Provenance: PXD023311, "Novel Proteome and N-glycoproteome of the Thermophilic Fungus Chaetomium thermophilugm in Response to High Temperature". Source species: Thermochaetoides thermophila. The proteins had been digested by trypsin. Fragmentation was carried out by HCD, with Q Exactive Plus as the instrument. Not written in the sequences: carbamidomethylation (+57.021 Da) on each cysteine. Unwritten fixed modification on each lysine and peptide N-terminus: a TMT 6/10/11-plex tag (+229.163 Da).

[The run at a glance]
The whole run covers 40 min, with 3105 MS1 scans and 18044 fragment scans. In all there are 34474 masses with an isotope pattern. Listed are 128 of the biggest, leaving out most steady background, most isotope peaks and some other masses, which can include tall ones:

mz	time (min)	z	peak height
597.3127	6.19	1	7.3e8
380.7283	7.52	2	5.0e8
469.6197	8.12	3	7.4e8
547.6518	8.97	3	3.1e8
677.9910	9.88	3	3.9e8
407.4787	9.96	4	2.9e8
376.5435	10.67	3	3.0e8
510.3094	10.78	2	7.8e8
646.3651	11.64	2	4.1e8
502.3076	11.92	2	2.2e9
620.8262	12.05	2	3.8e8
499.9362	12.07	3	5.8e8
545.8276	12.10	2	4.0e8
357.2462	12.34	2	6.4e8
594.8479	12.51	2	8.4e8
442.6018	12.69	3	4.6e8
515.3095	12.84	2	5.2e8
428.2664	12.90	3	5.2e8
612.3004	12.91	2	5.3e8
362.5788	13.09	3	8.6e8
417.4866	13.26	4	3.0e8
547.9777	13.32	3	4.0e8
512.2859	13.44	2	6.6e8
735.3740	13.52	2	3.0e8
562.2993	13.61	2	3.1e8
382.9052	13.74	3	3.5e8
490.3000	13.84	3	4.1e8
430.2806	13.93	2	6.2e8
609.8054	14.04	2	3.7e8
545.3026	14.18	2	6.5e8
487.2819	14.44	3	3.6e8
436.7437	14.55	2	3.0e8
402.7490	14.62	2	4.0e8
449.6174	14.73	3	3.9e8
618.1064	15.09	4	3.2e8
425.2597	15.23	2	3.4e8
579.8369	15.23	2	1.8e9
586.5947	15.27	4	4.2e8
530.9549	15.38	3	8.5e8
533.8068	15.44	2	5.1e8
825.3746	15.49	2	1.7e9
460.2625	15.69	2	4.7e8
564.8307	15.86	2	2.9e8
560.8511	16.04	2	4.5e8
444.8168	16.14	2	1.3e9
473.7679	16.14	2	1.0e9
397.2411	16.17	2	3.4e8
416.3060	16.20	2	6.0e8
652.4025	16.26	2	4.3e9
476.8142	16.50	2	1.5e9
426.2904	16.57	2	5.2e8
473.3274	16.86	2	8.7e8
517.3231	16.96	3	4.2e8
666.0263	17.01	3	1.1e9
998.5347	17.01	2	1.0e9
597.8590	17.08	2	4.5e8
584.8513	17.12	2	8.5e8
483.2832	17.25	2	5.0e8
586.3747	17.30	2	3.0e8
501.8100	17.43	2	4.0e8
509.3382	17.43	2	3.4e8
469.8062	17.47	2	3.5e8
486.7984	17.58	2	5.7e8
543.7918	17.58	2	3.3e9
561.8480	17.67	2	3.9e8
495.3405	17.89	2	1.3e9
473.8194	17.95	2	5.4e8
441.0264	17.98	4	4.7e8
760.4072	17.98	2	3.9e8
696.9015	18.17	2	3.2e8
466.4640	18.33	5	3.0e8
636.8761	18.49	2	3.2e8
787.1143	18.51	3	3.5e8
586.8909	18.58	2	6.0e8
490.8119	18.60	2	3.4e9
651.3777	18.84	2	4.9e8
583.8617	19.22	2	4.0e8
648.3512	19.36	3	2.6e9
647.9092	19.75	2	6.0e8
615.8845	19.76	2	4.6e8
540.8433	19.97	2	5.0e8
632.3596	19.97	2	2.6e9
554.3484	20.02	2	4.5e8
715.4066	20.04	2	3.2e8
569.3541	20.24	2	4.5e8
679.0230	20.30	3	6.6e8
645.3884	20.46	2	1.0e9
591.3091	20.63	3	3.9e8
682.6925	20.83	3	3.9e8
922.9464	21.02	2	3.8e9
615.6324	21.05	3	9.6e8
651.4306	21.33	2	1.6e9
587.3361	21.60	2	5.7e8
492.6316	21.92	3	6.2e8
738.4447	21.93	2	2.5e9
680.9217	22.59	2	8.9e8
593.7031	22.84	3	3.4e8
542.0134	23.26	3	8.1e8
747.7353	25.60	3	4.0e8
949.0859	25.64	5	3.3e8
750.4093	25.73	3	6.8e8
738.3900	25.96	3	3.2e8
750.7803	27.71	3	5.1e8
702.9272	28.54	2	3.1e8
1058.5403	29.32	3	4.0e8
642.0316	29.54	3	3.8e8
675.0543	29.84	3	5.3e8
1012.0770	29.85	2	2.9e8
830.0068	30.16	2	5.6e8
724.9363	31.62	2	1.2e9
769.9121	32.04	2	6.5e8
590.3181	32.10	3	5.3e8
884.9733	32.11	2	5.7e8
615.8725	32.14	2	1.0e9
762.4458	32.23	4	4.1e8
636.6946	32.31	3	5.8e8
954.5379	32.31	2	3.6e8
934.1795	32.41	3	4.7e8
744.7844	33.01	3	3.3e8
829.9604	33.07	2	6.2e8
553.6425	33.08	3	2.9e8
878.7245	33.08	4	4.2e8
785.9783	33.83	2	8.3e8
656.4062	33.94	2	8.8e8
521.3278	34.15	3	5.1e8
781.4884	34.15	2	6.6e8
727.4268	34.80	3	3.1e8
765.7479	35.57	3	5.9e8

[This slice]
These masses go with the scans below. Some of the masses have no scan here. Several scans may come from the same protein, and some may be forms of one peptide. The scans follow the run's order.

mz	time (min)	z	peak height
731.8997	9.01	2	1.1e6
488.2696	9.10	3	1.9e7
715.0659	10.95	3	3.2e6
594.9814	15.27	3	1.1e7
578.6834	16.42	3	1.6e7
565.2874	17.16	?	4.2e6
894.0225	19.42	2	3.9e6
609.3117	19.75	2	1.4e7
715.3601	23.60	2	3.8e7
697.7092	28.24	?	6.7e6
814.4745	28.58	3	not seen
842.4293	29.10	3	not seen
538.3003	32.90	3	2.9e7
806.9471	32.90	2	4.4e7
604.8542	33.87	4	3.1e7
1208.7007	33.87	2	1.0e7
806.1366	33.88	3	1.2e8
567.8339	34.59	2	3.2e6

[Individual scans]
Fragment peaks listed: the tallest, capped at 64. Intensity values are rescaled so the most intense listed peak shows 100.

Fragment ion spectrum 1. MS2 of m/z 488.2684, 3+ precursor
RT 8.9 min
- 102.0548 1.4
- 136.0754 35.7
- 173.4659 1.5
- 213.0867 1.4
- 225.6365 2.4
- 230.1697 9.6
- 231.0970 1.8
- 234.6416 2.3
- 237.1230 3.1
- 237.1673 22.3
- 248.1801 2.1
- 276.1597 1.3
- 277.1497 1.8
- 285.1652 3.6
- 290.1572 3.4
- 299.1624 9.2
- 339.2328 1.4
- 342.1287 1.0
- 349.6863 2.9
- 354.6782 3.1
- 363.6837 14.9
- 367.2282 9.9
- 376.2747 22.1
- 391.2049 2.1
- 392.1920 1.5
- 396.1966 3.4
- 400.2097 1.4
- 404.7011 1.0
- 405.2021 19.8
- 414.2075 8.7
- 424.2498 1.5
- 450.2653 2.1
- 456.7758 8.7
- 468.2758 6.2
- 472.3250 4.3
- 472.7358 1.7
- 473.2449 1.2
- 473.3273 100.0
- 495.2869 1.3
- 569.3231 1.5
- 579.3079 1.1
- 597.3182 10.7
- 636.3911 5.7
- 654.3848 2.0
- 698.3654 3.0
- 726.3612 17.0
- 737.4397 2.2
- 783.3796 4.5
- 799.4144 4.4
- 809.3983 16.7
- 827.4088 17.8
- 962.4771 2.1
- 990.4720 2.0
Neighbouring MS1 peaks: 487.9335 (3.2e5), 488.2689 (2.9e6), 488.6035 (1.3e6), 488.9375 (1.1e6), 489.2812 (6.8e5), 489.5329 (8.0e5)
Candidate peptides:
1. HTEETYPK | 99%
From: Electron transfer flavoprotein-ubiquinone oxidoreductase (CTHT_0042730, G0SAL7, Chaetomium thermophilum)
Labelled peaks: y2 = 473.3273; immonium Y = 136.0754; y2^2 = 237.1673; y1 = 376.2747; b5-H2O^2 = 405.2021; b5 = 827.4088; b4 = 726.3612; b5-H2O = 809.3983; b4^2 = 363.6837; b3 = 597.3182; b1 = 367.2282; intact tag = 230.1697; b3^2 = 299.1624; b5^2 = 414.2075; b2 = 468.2758; y3 = 636.3911; a5 = 799.4144; b3-H2O^2 = 290.1572; b4-H2O^2 = 354.6782; a4 = 698.3654; b2-H2O^2 = 225.6365; b2^2 = 234.6416; y4 = 737.4397; a6 = 962.4771; b2-H2O = 450.2653; b6 = 990.4720; TE internal = 231.0970; a3 = 569.3231; immonium E = 102.0548; a1 = 339.2328; TE-H2O internal = 213.0867; b3-H2O = 579.3079

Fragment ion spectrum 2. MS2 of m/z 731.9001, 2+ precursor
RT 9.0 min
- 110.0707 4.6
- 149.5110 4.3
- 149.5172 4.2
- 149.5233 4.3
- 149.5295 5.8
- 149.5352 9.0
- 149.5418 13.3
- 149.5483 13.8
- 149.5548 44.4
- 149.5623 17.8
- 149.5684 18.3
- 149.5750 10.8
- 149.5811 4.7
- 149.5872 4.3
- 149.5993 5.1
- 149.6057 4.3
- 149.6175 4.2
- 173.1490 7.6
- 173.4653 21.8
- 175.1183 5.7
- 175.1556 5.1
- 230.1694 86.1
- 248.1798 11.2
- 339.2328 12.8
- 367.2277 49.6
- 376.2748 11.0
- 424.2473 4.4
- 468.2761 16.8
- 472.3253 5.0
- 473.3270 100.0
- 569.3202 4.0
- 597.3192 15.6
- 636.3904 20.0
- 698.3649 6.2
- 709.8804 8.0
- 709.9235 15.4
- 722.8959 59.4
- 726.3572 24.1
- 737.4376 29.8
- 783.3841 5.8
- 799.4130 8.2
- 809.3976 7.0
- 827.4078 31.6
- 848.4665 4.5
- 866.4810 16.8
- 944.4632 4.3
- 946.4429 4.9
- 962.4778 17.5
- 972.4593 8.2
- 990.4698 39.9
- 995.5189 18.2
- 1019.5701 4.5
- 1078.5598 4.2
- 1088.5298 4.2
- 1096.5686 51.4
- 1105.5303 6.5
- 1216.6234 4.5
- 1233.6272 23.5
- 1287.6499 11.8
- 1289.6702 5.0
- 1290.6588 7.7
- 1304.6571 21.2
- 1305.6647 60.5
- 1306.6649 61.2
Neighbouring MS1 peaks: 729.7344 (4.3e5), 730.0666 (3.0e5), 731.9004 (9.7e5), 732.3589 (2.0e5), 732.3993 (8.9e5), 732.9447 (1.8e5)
The same neutral mass as scan 1, at another charge and at about the same time. The peaks in common include that scan's b3, b4, b5, b6, y1, y2, y3 and y4.
Candidate peptides:
1. HTEETYPK | 99%
From: Electron transfer flavoprotein-ubiquinone oxidoreductase (CTHT_0042730, G0SAL7, Chaetomium thermophilum)
Labelled peaks: y2 = 473.3270; intact tag = 230.1694; prec-H2O^2 = 722.8959; y7 = 1096.5686; b1 = 367.2277; b6 = 990.4698; b5 = 827.4078; y4 = 737.4376; b4 = 726.3572; y3 = 636.3904; y6 = 995.5189; a6 = 962.4778; b2 = 468.2761; y5 = 866.4810; b3 = 597.3192; a1 = 339.2328; y1 = 376.2748; a5 = 799.4130; b6-H2O = 972.4593; b5-H2O = 809.3976; a4 = 698.3649; immonium H = 110.0707; y5-H2O = 848.4665; y7-H2O = 1078.5598; a3 = 569.3202

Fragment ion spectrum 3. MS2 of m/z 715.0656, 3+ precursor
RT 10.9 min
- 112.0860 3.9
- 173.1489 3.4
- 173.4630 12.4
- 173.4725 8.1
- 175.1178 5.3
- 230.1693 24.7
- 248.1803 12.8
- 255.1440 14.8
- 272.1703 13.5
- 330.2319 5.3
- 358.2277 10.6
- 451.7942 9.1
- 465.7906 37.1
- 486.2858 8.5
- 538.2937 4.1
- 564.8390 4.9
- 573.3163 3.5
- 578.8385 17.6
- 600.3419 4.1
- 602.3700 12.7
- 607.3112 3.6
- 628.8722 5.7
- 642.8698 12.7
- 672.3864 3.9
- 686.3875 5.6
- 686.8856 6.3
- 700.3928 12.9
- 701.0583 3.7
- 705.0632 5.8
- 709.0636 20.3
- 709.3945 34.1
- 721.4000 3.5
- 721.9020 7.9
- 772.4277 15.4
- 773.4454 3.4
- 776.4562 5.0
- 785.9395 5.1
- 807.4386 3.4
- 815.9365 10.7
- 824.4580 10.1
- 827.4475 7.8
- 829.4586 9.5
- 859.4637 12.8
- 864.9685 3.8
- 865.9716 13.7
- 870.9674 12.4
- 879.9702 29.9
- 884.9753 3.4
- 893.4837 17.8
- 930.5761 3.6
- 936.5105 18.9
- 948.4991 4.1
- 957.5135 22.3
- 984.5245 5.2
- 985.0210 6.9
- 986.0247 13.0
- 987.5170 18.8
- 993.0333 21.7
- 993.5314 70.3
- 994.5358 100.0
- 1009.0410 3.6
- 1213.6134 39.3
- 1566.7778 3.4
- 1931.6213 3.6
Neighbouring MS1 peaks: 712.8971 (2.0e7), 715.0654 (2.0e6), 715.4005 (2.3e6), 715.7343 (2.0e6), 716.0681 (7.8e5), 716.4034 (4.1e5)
Candidate peptides:
1. QQSKPEQSATSQIPR | 99%
From: Methylenetetrahydrofolate reductase-like protein (CTHT_0065570, G0SG99, Chaetomium thermophilum)
Labelled peaks: y11 = 1213.6134; b4^2 = 465.7906; prec-NH3^3 = 709.3945; b12^2 = 879.9702; intact tag = 230.1693; prec-H2O^3 = 709.0636; b13^2 = 936.5105; y9 = 987.5170; y14^2 = 893.4837; b6^2 = 578.8385; y7 = 772.4277; y2-NH3 = 255.1440; y2 = 272.1703; y8 = 859.4637; b7^2 = 642.8698; b12-H2O^2 = 870.9674; b11^2 = 815.9365; b1 = 358.2277; y13^2 = 829.4586; b2 = 486.2858; b9^2 = 721.9020; b8^2 iso1 = 686.8856; b8^2 = 686.3875; y1 = 175.1178; a1 = 330.2319; y12^2 = 785.9395; y5 = 600.3419; immonium R-NH3 = 112.0860; y11^2 = 607.3112; b4 = 930.5761; b3 = 573.3163; y14-NH3^2 = 884.9753

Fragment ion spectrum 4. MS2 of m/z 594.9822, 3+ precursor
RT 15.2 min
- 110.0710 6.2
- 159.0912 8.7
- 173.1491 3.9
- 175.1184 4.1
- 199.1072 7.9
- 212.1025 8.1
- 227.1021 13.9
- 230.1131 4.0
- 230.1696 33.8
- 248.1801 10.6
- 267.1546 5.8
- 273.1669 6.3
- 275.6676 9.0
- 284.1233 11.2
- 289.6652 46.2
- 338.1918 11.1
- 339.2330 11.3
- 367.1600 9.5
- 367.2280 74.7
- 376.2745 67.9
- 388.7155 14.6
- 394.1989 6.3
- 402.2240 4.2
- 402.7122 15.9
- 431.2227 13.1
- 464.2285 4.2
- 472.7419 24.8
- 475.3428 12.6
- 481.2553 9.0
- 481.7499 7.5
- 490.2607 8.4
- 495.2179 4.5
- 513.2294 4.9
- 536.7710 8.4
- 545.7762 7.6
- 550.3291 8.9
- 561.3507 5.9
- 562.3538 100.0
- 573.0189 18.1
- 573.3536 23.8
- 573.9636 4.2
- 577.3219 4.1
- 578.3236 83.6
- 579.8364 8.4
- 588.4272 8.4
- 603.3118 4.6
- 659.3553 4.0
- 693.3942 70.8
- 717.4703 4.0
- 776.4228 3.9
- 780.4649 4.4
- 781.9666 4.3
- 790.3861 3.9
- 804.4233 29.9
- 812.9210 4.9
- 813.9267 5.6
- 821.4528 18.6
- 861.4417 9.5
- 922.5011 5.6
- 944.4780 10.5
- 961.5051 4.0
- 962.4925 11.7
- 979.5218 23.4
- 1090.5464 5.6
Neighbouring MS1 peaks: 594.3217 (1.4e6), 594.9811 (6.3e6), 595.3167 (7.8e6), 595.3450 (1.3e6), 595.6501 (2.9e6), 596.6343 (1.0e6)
Candidate peptides:
1. HPNPEGTQMWK | 99%
From: Acetoacetate-CoA ligase-like protein (CTHT_0026510, G0S6K2, Chaetomium thermophilum)
Labelled peaks: y2 = 562.3538; b3 = 578.3236; b1 = 367.2280; y3 = 693.3942; y1 = 376.2745; b3^2 = 289.6652; intact tag = 230.1696; b5 = 804.4233; b7-H2O^2 = 472.7419; y6 = 979.5218; y4 = 821.4528; b5^2 = 402.7122; PE internal = 227.1021; b6^2 = 431.2227; b7 = 962.4925; a1 = 339.2330; PEG internal = 284.1233; b4^2 = 338.1918; b7-H2O = 944.4780; b6 = 861.4417; y6-H2O^2 = 481.2553; a3 = 550.3291; immonium W = 159.0912; y6^2 = 490.2607; b8-H2O^2 = 536.7710; PN internal = 212.1025; PE-CO internal = 199.1072; b8^2 = 545.7762; b7^2 = 481.7499; y2-NH3^2 = 273.1669; b5-NH3^2 = 394.1989; immonium H = 110.0710; y5 = 922.5011; b8 = 1090.5464; PEGTQ internal = 513.2294; y8^2 = 603.3118; PNPEG internal = 495.2179; TQ internal = 230.1131; y6-H2O = 961.5051; a5 = 776.4228

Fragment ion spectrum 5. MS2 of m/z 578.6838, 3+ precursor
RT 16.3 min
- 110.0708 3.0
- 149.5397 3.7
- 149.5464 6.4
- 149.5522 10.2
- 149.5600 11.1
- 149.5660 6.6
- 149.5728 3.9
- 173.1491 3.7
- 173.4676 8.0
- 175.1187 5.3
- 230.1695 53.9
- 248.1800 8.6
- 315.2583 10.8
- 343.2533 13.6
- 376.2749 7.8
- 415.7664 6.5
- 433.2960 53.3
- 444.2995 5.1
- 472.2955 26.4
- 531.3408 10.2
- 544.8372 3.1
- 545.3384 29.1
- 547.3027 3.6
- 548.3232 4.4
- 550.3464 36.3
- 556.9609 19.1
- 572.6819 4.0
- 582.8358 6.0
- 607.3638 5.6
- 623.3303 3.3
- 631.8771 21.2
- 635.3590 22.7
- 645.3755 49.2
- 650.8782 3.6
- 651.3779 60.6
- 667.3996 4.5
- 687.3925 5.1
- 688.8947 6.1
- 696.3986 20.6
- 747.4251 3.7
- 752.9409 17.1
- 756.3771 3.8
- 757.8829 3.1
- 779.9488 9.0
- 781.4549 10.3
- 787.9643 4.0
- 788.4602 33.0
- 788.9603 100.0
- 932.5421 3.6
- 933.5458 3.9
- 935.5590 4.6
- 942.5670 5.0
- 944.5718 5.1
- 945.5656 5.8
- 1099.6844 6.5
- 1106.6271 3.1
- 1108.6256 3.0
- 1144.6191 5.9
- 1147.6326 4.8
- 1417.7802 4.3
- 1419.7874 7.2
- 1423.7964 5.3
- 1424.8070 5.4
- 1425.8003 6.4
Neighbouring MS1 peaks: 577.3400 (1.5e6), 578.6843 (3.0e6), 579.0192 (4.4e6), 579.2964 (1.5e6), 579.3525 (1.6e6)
Candidate peptides:
1. IEYPKPDGK | 99%
From: Electron transfer flavoprotein-ubiquinone oxidoreductase (CTHT_0042730, G0SAL7, Chaetomium thermophilum)
Labelled peaks: b7^2 = 651.3779; intact tag = 230.1695; y2 = 433.2960; y4 = 645.3755; y6^2 = 550.3464; b5^2 = 545.3384; b2 = 472.2955; b3 = 635.3590; y7^2 = 631.8771; y8^2 = 696.3986; b1 = 343.2533; a1 = 315.2583; y1 = 376.2749; y6 = 1099.6844; a3 = 607.3638; a2 = 444.2995; y8-H2O^2 = 687.3925; PKPD internal = 667.3996; y3 = 548.3232; prec-H2O^3 = 572.6819; EYPK internal = 747.4251

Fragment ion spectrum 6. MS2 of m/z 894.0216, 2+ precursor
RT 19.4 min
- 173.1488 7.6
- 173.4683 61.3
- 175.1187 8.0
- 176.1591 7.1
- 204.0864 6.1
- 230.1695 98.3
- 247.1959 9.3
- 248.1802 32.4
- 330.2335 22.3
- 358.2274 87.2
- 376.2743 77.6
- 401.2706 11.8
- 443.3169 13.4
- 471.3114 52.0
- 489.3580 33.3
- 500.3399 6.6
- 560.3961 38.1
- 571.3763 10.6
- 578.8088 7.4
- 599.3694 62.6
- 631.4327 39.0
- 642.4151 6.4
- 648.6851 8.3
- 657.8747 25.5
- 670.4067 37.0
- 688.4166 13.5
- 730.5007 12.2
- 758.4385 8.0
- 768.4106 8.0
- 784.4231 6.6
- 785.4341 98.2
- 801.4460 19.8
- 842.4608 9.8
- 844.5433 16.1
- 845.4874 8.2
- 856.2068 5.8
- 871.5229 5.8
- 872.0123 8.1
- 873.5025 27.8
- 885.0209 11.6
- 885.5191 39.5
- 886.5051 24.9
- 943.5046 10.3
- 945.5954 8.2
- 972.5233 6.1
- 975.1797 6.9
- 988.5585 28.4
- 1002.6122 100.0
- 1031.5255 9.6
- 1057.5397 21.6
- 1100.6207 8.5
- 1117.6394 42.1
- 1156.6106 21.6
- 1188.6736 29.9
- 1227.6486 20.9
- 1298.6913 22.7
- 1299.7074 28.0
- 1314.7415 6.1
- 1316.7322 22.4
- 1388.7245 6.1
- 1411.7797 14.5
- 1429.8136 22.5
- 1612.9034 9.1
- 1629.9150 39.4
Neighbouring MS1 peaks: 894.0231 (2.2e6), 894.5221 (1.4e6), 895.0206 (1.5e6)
Candidate peptides:
1. QIQAN(+0.98)GTNVAALK | 99%
From: Importin N-terminal domain-containing protein (CTHT_0061850, G0SFF4, Chaetomium thermophilum)
Labelled peaks: y8 = 1002.6122; intact tag = 230.1695; b5 = 785.4341; b1 = 358.2274; y1 = 376.2743; b3 = 599.3694; b2 = 471.3114; y9 = 1117.6394; y4 = 631.4327; y3 = 560.3961; b4 = 670.4067; y2 = 489.3580; y10 = 1188.6736; y11-NH3 = 1299.7074; b11 = 1298.6913; y12 = 1429.8136; y11 = 1316.7322; a1 = 330.2335; b9 = 1156.6106; b8 = 1057.5397; b10 = 1227.6486; y6 = 844.5433; b12 = 1411.7797; a2 = 443.3169; y5 = 730.5007; prec-H2O^2 = 885.0209; a3 = 571.3763; b7 = 943.5046; b6 = 842.4608; y9-NH3 = 1100.6207; y7 = 945.5954; b5-NH3 = 768.4106; a4 = 642.4151

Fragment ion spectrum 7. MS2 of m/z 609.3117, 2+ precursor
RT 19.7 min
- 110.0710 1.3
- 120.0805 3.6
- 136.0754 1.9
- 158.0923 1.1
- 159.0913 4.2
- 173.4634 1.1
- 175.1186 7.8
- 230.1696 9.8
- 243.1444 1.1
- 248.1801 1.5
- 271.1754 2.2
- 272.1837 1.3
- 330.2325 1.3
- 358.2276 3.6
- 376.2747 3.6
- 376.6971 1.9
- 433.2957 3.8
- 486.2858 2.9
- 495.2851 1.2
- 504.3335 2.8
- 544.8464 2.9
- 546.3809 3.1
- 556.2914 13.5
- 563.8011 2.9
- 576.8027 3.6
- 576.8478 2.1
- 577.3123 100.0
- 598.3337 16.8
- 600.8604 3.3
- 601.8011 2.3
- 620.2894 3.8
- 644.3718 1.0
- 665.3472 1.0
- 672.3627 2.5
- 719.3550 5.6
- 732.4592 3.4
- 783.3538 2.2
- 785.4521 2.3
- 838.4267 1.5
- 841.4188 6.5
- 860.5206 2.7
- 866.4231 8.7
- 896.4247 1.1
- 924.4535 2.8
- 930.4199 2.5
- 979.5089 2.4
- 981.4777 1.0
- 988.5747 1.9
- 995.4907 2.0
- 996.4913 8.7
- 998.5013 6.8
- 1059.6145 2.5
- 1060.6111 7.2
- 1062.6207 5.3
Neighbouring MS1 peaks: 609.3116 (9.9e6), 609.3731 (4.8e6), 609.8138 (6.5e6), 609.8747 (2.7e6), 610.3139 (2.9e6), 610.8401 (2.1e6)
Candidate peptides:
1. M(+15.99)GADYFIR | 99%
From: Importin N-terminal domain-containing protein (CTHT_0061850, G0SFF4, Chaetomium thermophilum)
Labelled peaks: prec-CH4SO^2 = 577.3123; y4 = 598.3337; b4-CH4SO = 556.2914; intact tag = 230.1696; b6-CH4SO = 866.4231; y1 = 175.1186; y7 = 841.4188; b5-CH4SO = 719.3550; b4 = 620.2894; immonium F = 120.0805; b6 = 930.4199; b7-CH4SO = 979.5089; b5 = 783.3538; y2-NH3 = 271.1754; immonium Y = 136.0754; y1-NH3 = 158.0923

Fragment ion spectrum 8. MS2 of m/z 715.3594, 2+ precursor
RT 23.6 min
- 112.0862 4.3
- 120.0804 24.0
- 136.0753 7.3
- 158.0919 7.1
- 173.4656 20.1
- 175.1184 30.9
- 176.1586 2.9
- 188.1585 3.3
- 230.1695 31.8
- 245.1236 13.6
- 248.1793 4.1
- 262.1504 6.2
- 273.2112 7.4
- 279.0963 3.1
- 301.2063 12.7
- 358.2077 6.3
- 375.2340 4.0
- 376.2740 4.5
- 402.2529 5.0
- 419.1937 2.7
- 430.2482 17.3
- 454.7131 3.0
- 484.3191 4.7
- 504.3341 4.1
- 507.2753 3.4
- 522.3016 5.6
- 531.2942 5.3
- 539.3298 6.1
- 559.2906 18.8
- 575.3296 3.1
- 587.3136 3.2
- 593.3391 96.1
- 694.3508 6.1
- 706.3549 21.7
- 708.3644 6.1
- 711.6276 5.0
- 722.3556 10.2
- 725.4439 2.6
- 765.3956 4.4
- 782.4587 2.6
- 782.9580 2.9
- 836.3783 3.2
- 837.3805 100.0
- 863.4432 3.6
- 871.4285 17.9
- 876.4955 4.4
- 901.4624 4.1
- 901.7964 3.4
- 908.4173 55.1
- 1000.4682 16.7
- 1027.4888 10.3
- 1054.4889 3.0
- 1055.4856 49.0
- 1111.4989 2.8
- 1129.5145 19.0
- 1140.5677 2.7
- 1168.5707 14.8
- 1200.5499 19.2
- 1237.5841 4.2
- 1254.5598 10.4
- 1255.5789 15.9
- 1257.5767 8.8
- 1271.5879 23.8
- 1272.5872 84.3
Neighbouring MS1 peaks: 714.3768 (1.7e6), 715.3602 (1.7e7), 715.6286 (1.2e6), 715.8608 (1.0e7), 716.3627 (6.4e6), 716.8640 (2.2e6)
Candidate peptides:
1. AEEYDAFLSR | 99%
From: Acetoacetate-CoA ligase-like protein (CTHT_0026510, G0S6K2, Chaetomium thermophilum)
Labelled peaks: b5 = 837.3805; y5 = 593.3391; b6 = 908.4173; b7 = 1055.4856; intact tag = 230.1695; y1 = 175.1184; immonium F = 120.0804; prec-H2O^2 = 706.3549; y9 = 1129.5145; b3 = 559.2906; y7 = 871.4285; b2 = 430.2482; y8 = 1000.4682; b8 = 1168.5707; y2-NH3 = 245.1236; b1 = 301.2063; a7 = 1027.4888; b4 = 722.3556; a1 = 273.2112; immonium Y = 136.0753; y1-NH3 = 158.0919; y3-NH3 = 358.2077; y2 = 262.1504; y6 = 708.3644; y4 = 522.3016; a3 = 531.2942; a2 = 402.2529; immonium R-NH3 = 112.0862; b9-H2O = 1237.5841; y3 = 375.2340; YD internal = 279.0963; y5-H2O = 575.3296; y9-H2O = 1111.4989; a8 = 1140.5677

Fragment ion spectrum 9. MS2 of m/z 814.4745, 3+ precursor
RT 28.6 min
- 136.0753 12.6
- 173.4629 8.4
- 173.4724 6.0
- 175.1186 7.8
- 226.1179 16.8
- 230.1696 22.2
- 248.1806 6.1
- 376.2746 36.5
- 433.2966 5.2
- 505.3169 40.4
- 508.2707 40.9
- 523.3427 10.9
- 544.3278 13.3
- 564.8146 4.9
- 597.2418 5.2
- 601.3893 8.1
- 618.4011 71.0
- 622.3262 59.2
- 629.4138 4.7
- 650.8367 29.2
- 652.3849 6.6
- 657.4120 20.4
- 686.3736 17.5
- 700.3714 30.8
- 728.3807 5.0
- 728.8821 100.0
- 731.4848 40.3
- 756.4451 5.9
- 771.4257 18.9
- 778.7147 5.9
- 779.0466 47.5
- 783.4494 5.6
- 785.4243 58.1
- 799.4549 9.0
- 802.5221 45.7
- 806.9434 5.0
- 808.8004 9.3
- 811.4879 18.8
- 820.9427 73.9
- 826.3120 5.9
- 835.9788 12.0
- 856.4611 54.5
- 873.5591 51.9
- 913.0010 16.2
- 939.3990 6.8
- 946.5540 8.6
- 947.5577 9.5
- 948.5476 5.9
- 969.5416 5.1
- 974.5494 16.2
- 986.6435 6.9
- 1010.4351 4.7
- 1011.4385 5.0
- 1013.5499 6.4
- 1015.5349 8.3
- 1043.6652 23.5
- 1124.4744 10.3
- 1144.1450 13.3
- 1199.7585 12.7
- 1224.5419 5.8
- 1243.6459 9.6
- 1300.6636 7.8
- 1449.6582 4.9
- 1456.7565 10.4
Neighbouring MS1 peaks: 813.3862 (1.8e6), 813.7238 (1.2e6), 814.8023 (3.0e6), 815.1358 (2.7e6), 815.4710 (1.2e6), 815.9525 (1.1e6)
Candidate peptides: not identified
A peptide near this m/z would explain some peaks: TTRPAGSDIDGVGIAAILEK (3+, m/z 814.80): y1 = 376.2746; y2 = 505.3169; y3 = 618.4011; y4 = 731.4848; y5 = 802.5221; y6 = 873.5591; y7 = 986.6435; b8 = 1015.5349; y8 = 1043.6652; y10 = 1199.7585; b10 = 1243.6459; b11 = 1300.6636; b13 = 1456.7565

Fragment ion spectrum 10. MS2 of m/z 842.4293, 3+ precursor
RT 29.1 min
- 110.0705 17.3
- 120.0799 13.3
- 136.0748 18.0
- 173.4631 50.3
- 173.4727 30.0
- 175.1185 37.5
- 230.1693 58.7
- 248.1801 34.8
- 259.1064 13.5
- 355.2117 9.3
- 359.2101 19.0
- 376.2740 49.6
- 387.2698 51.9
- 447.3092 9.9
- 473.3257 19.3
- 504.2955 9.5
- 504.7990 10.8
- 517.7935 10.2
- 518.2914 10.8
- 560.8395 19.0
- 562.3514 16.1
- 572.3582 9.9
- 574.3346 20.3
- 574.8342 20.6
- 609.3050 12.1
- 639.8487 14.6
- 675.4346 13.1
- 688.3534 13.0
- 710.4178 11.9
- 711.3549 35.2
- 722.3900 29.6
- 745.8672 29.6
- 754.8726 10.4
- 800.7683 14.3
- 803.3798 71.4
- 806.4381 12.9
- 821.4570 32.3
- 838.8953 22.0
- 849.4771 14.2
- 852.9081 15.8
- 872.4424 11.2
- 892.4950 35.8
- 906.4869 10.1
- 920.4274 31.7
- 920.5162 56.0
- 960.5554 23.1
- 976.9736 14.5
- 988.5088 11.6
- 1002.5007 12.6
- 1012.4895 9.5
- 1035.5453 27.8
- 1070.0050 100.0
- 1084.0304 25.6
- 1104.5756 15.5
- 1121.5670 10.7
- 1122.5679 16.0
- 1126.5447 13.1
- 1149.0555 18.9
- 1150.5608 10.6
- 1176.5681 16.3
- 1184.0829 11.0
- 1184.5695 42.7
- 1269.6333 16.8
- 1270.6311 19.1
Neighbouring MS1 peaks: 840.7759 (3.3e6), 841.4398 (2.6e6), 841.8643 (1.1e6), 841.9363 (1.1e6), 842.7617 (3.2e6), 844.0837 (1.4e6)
Candidate peptides:
1. EYSLVAPDRDDDAYLADLVR | 99%
From: Uncharacterized protein (CTHT_0013560, G0S1G9, Chaetomium thermophilum)
Labelled peaks: b17^2 = 1070.0050; b12^2 = 803.3798; intact tag = 230.1693; y8 = 920.5162; y3 = 387.2698; y1 = 175.1185; b6 = 892.4950; y12^2 = 711.3549; b5 = 821.4570; b14^2 = 920.4274; b11^2 = 745.8672; b4 = 722.3900; y9 = 1035.5453; y19^2 = 1084.0304; b13^2 = 838.8953; b1 = 359.2101; immonium Y = 136.0748; y15^2 = 852.9081; b8 = 1104.5756; b15^2 = 976.9736; y7 = 849.4771; b18^2 = 1126.5447; b10^2 = 688.3534; y18^2 = 1002.5007; b3 = 609.3050; y10 = 1150.5608; b16^2 = 1012.4895

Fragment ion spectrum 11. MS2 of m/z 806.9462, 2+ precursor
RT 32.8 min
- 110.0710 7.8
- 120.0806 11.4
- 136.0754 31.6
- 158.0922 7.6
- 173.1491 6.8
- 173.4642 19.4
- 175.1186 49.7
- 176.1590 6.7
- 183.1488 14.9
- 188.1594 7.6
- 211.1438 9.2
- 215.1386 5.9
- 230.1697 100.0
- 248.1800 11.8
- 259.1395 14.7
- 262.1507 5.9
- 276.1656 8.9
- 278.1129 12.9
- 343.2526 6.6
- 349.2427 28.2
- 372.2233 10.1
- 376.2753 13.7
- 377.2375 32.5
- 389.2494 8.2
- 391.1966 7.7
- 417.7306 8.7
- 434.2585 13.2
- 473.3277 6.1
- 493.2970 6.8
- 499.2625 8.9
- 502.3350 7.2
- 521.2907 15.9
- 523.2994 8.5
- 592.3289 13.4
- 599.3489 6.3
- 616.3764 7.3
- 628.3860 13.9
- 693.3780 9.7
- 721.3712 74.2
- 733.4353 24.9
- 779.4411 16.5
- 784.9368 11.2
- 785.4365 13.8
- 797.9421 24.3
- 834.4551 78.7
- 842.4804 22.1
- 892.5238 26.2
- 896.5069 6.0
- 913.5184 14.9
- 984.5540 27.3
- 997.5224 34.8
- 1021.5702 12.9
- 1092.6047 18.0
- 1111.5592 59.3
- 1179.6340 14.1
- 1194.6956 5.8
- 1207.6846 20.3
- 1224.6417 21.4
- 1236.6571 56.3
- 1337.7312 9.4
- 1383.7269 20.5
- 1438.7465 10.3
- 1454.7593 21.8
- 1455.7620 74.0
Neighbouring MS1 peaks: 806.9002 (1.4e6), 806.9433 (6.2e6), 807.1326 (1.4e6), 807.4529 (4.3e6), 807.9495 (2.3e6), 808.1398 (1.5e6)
Candidate peptides:
1. FGSAEIYNILTR | 99%
From: Acetoacetate-CoA ligase-like protein (CTHT_0026510, G0S6K2, Chaetomium thermophilum)
Labelled peaks: intact tag = 230.1697; b6 = 834.4551; b5 = 721.3712; b8 = 1111.5592; y11 = 1236.6571; y1 = 175.1186; b7 = 997.5224; b1 = 377.2375; immonium Y = 136.0754; a1 = 349.2427; y7 = 892.5238; prec-H2O^2 = 797.9421; b9 = 1224.6417; y9 = 1092.6047; y6 = 779.4411; b3 = 521.2907; y2-NH3 = 259.1395; y10 = 1179.6340; b4 = 592.3289; b2 = 434.2585; YN internal = 278.1129; y8 = 1021.5702; immonium F = 120.0806; y3-NH3 = 372.2233; a5 = 693.3780; b10 = 1337.7312; y2 = 276.1656; y3 = 389.2494; IYN internal = 391.1966; y1-NH3 = 158.0922; y5 = 616.3764; y4 = 502.3350; a3 = 493.2970; y5-NH3 = 599.3489; LT internal = 215.1386

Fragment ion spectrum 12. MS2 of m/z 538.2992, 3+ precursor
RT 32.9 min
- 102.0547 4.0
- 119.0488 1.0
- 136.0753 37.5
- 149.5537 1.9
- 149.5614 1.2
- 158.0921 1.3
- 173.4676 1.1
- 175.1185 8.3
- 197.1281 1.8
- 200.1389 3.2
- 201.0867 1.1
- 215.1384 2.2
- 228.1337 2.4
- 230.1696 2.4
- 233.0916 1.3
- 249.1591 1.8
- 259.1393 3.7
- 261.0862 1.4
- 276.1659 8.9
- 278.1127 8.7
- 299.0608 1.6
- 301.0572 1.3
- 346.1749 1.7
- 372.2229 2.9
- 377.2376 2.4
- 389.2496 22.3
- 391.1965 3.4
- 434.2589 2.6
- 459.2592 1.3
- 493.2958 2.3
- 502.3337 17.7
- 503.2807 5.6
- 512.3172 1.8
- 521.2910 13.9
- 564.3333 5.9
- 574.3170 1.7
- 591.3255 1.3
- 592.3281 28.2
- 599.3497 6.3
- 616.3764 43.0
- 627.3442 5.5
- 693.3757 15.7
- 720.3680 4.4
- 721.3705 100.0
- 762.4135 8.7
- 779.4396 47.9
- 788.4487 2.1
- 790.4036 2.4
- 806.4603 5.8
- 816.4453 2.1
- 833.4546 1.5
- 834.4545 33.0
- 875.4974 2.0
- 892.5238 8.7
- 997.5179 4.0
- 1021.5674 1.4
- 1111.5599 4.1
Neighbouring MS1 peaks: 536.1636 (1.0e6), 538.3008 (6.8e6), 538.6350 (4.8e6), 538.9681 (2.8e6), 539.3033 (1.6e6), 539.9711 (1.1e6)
Same neutral mass as scan 11, at another charge and at about the same time. Shared peaks include scan 11's y1, y2, y3, y4, y5, y6, y7 and y8.
Candidate peptides:
1. FGSAEIYNILTR | 99%
From: Acetoacetate-CoA ligase-like protein (CTHT_0026510, G0S6K2, Chaetomium thermophilum)
Labelled peaks: b5 = 721.3705; y6 = 779.4396; y5 = 616.3764; immonium Y = 136.0753; b6 = 834.4545; b4 = 592.3281; y3 = 389.2496; y4 = 502.3337; a5 = 693.3757; b3 = 521.2910; y2 = 276.1659; YN internal = 278.1127; y7 = 892.5238; y6-NH3 = 762.4135; y1 = 175.1185; y5-NH3 = 599.3497; a4 = 564.3333; a6 = 806.4603; b3-H2O = 503.2807; b8 = 1111.5599; b7 = 997.5179; immonium E = 102.0547; y2-NH3 = 259.1393; IYN internal = 391.1965; NI-CO internal = 200.1389; y3-NH3 = 372.2229; b2 = 434.2589; NI internal = 228.1337; b1 = 377.2376; intact tag = 230.1696; a3 = 493.2958; LT internal = 215.1384; b6-H2O = 816.4453; y7-NH3 = 875.4974; LT-H2O internal = 197.1281; b4-H2O = 574.3170; y8 = 1021.5674; y1-NH3 = 158.0921; AE internal = 201.0867

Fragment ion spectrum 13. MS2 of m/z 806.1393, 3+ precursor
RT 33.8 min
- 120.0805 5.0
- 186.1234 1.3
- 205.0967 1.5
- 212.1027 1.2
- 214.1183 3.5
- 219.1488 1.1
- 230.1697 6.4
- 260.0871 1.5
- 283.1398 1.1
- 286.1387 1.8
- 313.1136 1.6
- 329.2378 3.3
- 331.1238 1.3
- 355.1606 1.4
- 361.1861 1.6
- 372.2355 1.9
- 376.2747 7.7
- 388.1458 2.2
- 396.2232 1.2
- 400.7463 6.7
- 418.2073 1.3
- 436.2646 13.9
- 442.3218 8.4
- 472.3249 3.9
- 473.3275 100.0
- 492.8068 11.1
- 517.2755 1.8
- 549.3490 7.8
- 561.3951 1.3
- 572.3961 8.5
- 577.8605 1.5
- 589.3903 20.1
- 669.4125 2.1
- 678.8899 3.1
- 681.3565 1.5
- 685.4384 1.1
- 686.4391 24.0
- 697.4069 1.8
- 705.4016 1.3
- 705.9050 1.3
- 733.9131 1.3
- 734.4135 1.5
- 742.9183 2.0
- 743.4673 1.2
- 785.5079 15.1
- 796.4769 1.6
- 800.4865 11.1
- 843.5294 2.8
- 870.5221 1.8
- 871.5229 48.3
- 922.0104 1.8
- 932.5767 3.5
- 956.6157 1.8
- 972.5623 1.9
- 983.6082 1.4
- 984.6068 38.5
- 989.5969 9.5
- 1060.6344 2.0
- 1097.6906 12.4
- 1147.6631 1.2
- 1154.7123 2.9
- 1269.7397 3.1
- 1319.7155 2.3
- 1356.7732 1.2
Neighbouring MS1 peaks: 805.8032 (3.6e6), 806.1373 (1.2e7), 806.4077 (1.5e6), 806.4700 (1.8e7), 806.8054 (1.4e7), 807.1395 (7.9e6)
Candidate peptides:
1. VIFPGGALIGDSAGFVNVPK | 99%
From: Electron transfer flavoprotein-ubiquinone oxidoreductase (CTHT_0042730, G0SAL7, Chaetomium thermophilum)
Labelled peaks: y2 = 473.3275; b7 = 871.5229; b8 = 984.6068; b4 = 686.4391; b3 = 589.3903; y5 = 785.5079; b9 = 1097.6906; b6 = 800.4865; y7 = 989.5969; y3 = 572.3961; b2 = 442.3218; y1 = 376.2747; intact tag = 230.1697; immonium F = 120.0805; y6 = 932.5767; VN internal = 214.1183; b1 = 329.2378; b11 = 1269.7397; b10 = 1154.7123; a7 = 843.5294; y11 = 1319.7155; y4-NH3 = 669.4125; y8 = 1060.6344; y7-NH3 = 972.5623; IGD internal = 286.1387; a8 = 956.6157; FVN internal = 361.1861; GDS internal = 260.0871; GF internal = 205.0967; GDSA internal = 331.1238; a3 = 561.3951; GFVN internal = 418.2073; VN-CO internal = 186.1234; PGGAL internal = 396.2232; b5 = 743.4673; PGG internal = 212.1027; b12 = 1356.7732; y9 = 1147.6631; PGGA internal = 283.1398

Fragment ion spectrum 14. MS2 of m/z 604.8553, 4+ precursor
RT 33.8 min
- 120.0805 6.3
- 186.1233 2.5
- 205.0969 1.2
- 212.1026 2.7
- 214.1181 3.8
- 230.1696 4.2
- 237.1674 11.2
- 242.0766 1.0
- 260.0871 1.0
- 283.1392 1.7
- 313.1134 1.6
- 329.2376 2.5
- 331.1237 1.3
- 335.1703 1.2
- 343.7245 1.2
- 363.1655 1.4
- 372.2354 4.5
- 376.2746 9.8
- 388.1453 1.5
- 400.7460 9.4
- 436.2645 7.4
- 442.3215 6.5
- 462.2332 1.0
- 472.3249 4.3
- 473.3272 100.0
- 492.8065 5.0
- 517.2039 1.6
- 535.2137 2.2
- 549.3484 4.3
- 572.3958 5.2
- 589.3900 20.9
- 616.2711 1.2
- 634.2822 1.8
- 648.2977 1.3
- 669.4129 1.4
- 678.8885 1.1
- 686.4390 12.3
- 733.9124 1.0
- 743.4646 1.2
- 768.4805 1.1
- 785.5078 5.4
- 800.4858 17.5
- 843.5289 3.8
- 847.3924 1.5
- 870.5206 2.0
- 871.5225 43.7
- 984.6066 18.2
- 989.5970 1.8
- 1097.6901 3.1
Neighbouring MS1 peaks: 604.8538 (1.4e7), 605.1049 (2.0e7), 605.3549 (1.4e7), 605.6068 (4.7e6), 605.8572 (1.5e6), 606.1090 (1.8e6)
The same neutral mass as scan 13, at another charge and at about the same time. Recurring here: scan 13's b7, b8, b9, y1, y2, y3, y5 and y7.
Candidate peptides:
1. VIFPGGALIGDSAGFVNVPK | 99%
From: Electron transfer flavoprotein-ubiquinone oxidoreductase (CTHT_0042730, G0SAL7, Chaetomium thermophilum)
Labelled peaks: y2 = 473.3272; b7 = 871.5225; b3 = 589.3900; b8 = 984.6066; b6 = 800.4858; b4 = 686.4390; y2^2 = 237.1674; y1 = 376.2746; b2 = 442.3215; immonium F = 120.0805; y5 = 785.5078; y3 = 572.3958; intact tag = 230.1696; a7 = 843.5289; VN internal = 214.1181; b9 = 1097.6901; PGG internal = 212.1026; b1 = 329.2376; VN-CO internal = 186.1233; y7 = 989.5970; PGGA internal = 283.1392; y4-NH3 = 669.4129; SAGF internal = 363.1655; GDSA internal = 331.1237; b5 = 743.4646; y4^2 = 343.7245; GF internal = 205.0969; y5-NH3 = 768.4805; GDS-H2O internal = 242.0766; GDS internal = 260.0871

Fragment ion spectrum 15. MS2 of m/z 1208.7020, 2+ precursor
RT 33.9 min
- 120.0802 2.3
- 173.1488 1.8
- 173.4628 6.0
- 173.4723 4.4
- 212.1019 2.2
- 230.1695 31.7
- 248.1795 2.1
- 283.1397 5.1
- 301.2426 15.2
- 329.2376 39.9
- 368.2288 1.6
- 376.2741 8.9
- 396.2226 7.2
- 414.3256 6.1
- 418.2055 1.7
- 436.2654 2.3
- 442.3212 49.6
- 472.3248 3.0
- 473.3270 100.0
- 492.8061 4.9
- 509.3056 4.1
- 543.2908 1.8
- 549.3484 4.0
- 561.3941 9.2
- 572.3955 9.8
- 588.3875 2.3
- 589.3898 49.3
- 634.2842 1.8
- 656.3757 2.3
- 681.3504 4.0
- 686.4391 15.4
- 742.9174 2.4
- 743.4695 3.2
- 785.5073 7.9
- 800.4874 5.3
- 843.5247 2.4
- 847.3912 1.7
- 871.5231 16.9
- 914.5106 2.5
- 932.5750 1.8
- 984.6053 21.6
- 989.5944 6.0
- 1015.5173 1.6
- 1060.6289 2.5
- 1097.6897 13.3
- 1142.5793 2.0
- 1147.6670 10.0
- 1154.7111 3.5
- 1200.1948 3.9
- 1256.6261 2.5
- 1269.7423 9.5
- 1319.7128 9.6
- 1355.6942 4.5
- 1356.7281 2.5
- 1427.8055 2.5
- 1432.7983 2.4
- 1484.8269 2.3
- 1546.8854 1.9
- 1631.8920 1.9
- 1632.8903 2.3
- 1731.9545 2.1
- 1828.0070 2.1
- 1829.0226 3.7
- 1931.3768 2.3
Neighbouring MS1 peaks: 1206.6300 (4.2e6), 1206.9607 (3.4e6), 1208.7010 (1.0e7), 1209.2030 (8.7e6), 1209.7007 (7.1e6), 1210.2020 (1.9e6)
Same neutral mass as scan 14, at another charge and at about the same time. The peaks in common include that scan's b7, b8, b9, y1, y2, y3, y5 and y7.
Candidate peptides:
1. VIFPGGALIGDSAGFVNVPK | 99%
From: Electron transfer flavoprotein-ubiquinone oxidoreductase (CTHT_0042730, G0SAL7, Chaetomium thermophilum)
Labelled peaks: y2 = 473.3270; b2 = 442.3212; b3 = 589.3898; b1 = 329.2376; intact tag = 230.1695; b8 = 984.6053; b7 = 871.5231; b4 = 686.4391; a1 = 301.2426; b9 = 1097.6897; y9 = 1147.6670; y3 = 572.3955; y11 = 1319.7128; b11 = 1269.7423; a3 = 561.3941; y1 = 376.2741; y5 = 785.5073; PGGAL internal = 396.2226; a2 = 414.3256; y7 = 989.5944; b6 = 800.4874; PGGA internal = 283.1397; PGGALI internal = 509.3056; prec-NH3^2 = 1200.1948; y17 iso1 = 1829.0226; b10 = 1154.7111; b5 = 743.4695; b13 = 1427.8055; y17^2 = 914.5106; y8 = 1060.6289; a7 = 843.5247; y12 = 1432.7983; immonium F = 120.0802; b15 iso1 = 1632.8903; b14 = 1484.8269; PGG internal = 212.1019; y17 = 1828.0070; b15 = 1631.8920; y6 = 932.5750; GFVN internal = 418.2055

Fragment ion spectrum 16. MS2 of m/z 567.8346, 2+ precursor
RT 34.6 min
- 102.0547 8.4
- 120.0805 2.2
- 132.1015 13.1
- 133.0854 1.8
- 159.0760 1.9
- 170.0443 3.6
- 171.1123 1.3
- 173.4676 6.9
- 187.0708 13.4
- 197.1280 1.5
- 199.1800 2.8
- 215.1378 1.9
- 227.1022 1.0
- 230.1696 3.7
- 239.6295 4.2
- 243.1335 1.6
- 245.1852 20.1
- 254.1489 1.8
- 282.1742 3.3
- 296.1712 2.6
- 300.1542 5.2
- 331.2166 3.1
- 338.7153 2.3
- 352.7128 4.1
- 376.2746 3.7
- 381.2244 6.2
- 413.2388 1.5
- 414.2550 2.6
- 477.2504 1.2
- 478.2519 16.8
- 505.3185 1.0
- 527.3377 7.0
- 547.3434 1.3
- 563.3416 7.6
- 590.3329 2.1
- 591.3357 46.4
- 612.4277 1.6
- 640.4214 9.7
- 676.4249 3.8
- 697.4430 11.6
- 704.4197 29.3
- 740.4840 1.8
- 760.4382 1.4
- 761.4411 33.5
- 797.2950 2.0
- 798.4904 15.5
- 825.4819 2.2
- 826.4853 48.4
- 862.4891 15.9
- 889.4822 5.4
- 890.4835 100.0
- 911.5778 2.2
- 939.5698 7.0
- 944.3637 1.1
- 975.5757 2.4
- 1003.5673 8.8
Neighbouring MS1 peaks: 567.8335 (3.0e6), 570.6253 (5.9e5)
Candidate peptides:
1. TM(+15.99)LLGELI | 99%
From: Anaphase-promoting complex subunit 4-like WD40 domain-containing protein (CTHT_0047230, G0S9U7, Chaetomium thermophilum)
Labelled peaks: b6 = 890.4835; b6-CH4SO = 826.4853; b3 = 591.3357; b5 = 761.4411; b4 = 704.4197; y2 = 245.1852; b2 = 478.2519; a6 = 862.4891; GE internal = 187.0708; y1 = 132.1015; b5-CH4SO = 697.4430; b4-CH4SO = 640.4214; b7 = 1003.5673; immonium E = 102.0547; a3 = 563.3416; b7-CH4SO = 939.5698; b3-CH4SO = 527.3377; LGE internal = 300.1542; a4 = 676.4249; intact tag = 230.1696; b1 = 331.2166; b2-CH4SO = 414.2550; a7 = 975.5757; GE-CO internal = 159.0760; EL-CO internal = 215.1378; EL internal = 243.1335; y4-H2O = 413.2388; LG internal = 171.1123

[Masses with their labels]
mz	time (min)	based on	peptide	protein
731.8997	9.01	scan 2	HTEETYPK	Electron transfer flavoprotein-ubiquinone oxidoreductase (G0SAL7)
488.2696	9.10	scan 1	HTEETYPK	Electron transfer flavoprotein-ubiquinone oxidoreductase (G0SAL7)
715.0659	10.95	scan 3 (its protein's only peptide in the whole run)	QQSKPEQSATSQIPR	Methylenetetrahydrofolate reductase-like protein (G0SG99) (rests on one peptide)
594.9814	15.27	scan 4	HPNPEGTQMWK	Acetoacetate-CoA ligase-like protein (G0S6K2)
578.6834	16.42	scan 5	IEYPKPDGK	Electron transfer flavoprotein-ubiquinone oxidoreductase (G0SAL7)
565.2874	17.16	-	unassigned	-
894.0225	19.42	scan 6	QIQAN(+0.98)GTNVAALK	Importin N-terminal domain-containing protein (G0SFF4)
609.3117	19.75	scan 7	M(+15.99)GADYFIR	Importin N-terminal domain-containing protein (G0SFF4)
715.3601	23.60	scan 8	AEEYDAFLSR	Acetoacetate-CoA ligase-like protein (G0S6K2)
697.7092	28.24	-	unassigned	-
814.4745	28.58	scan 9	unassigned	-
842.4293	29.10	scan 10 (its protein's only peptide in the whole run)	EYSLVAPDRDDDAYLADLVR	Uncharacterized protein (G0S1G9) (rests on one peptide)
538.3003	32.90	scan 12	FGSAEIYNILTR	Acetoacetate-CoA ligase-like protein (G0S6K2)
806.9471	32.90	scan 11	FGSAEIYNILTR	Acetoacetate-CoA ligase-like protein (G0S6K2)
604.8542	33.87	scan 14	VIFPGGALIGDSAGFVNVPK	Electron transfer flavoprotein-ubiquinone oxidoreductase (G0SAL7)
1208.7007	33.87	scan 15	VIFPGGALIGDSAGFVNVPK	Electron transfer flavoprotein-ubiquinone oxidoreductase (G0SAL7)
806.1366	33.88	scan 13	VIFPGGALIGDSAGFVNVPK	Electron transfer flavoprotein-ubiquinone oxidoreductase (G0SAL7)
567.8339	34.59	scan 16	TM(+15.99)LLGELI	Anaphase-promoting complex subunit 4-like WD40 domain-containing protein (G0S9U7)

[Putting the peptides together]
- Scans 1, 2, 5, 13, 14 and 15: 3 peptides of Electron transfer flavoprotein-ubiquinone oxidoreductase (CTHT_0042730, G0SAL7, Chaetomium thermophilum). These scans cover residues 405-424, 530-538 and 570-577 of its 643 residues.
- Scans 4, 8, 11 and 12: 3 peptides of Acetoacetate-CoA ligase-like protein (CTHT_0026510, G0S6K2, Chaetomium thermophilum). These scans cover residues 9-19, 253-262 and 559-570 of its 688 residues.
- Scans 6 and 7: 2 peptides of Importin N-terminal domain-containing protein (CTHT_0061850, G0SFF4, Chaetomium thermophilum). These scans cover residues 189-201 and 795-802 of its 958 residues.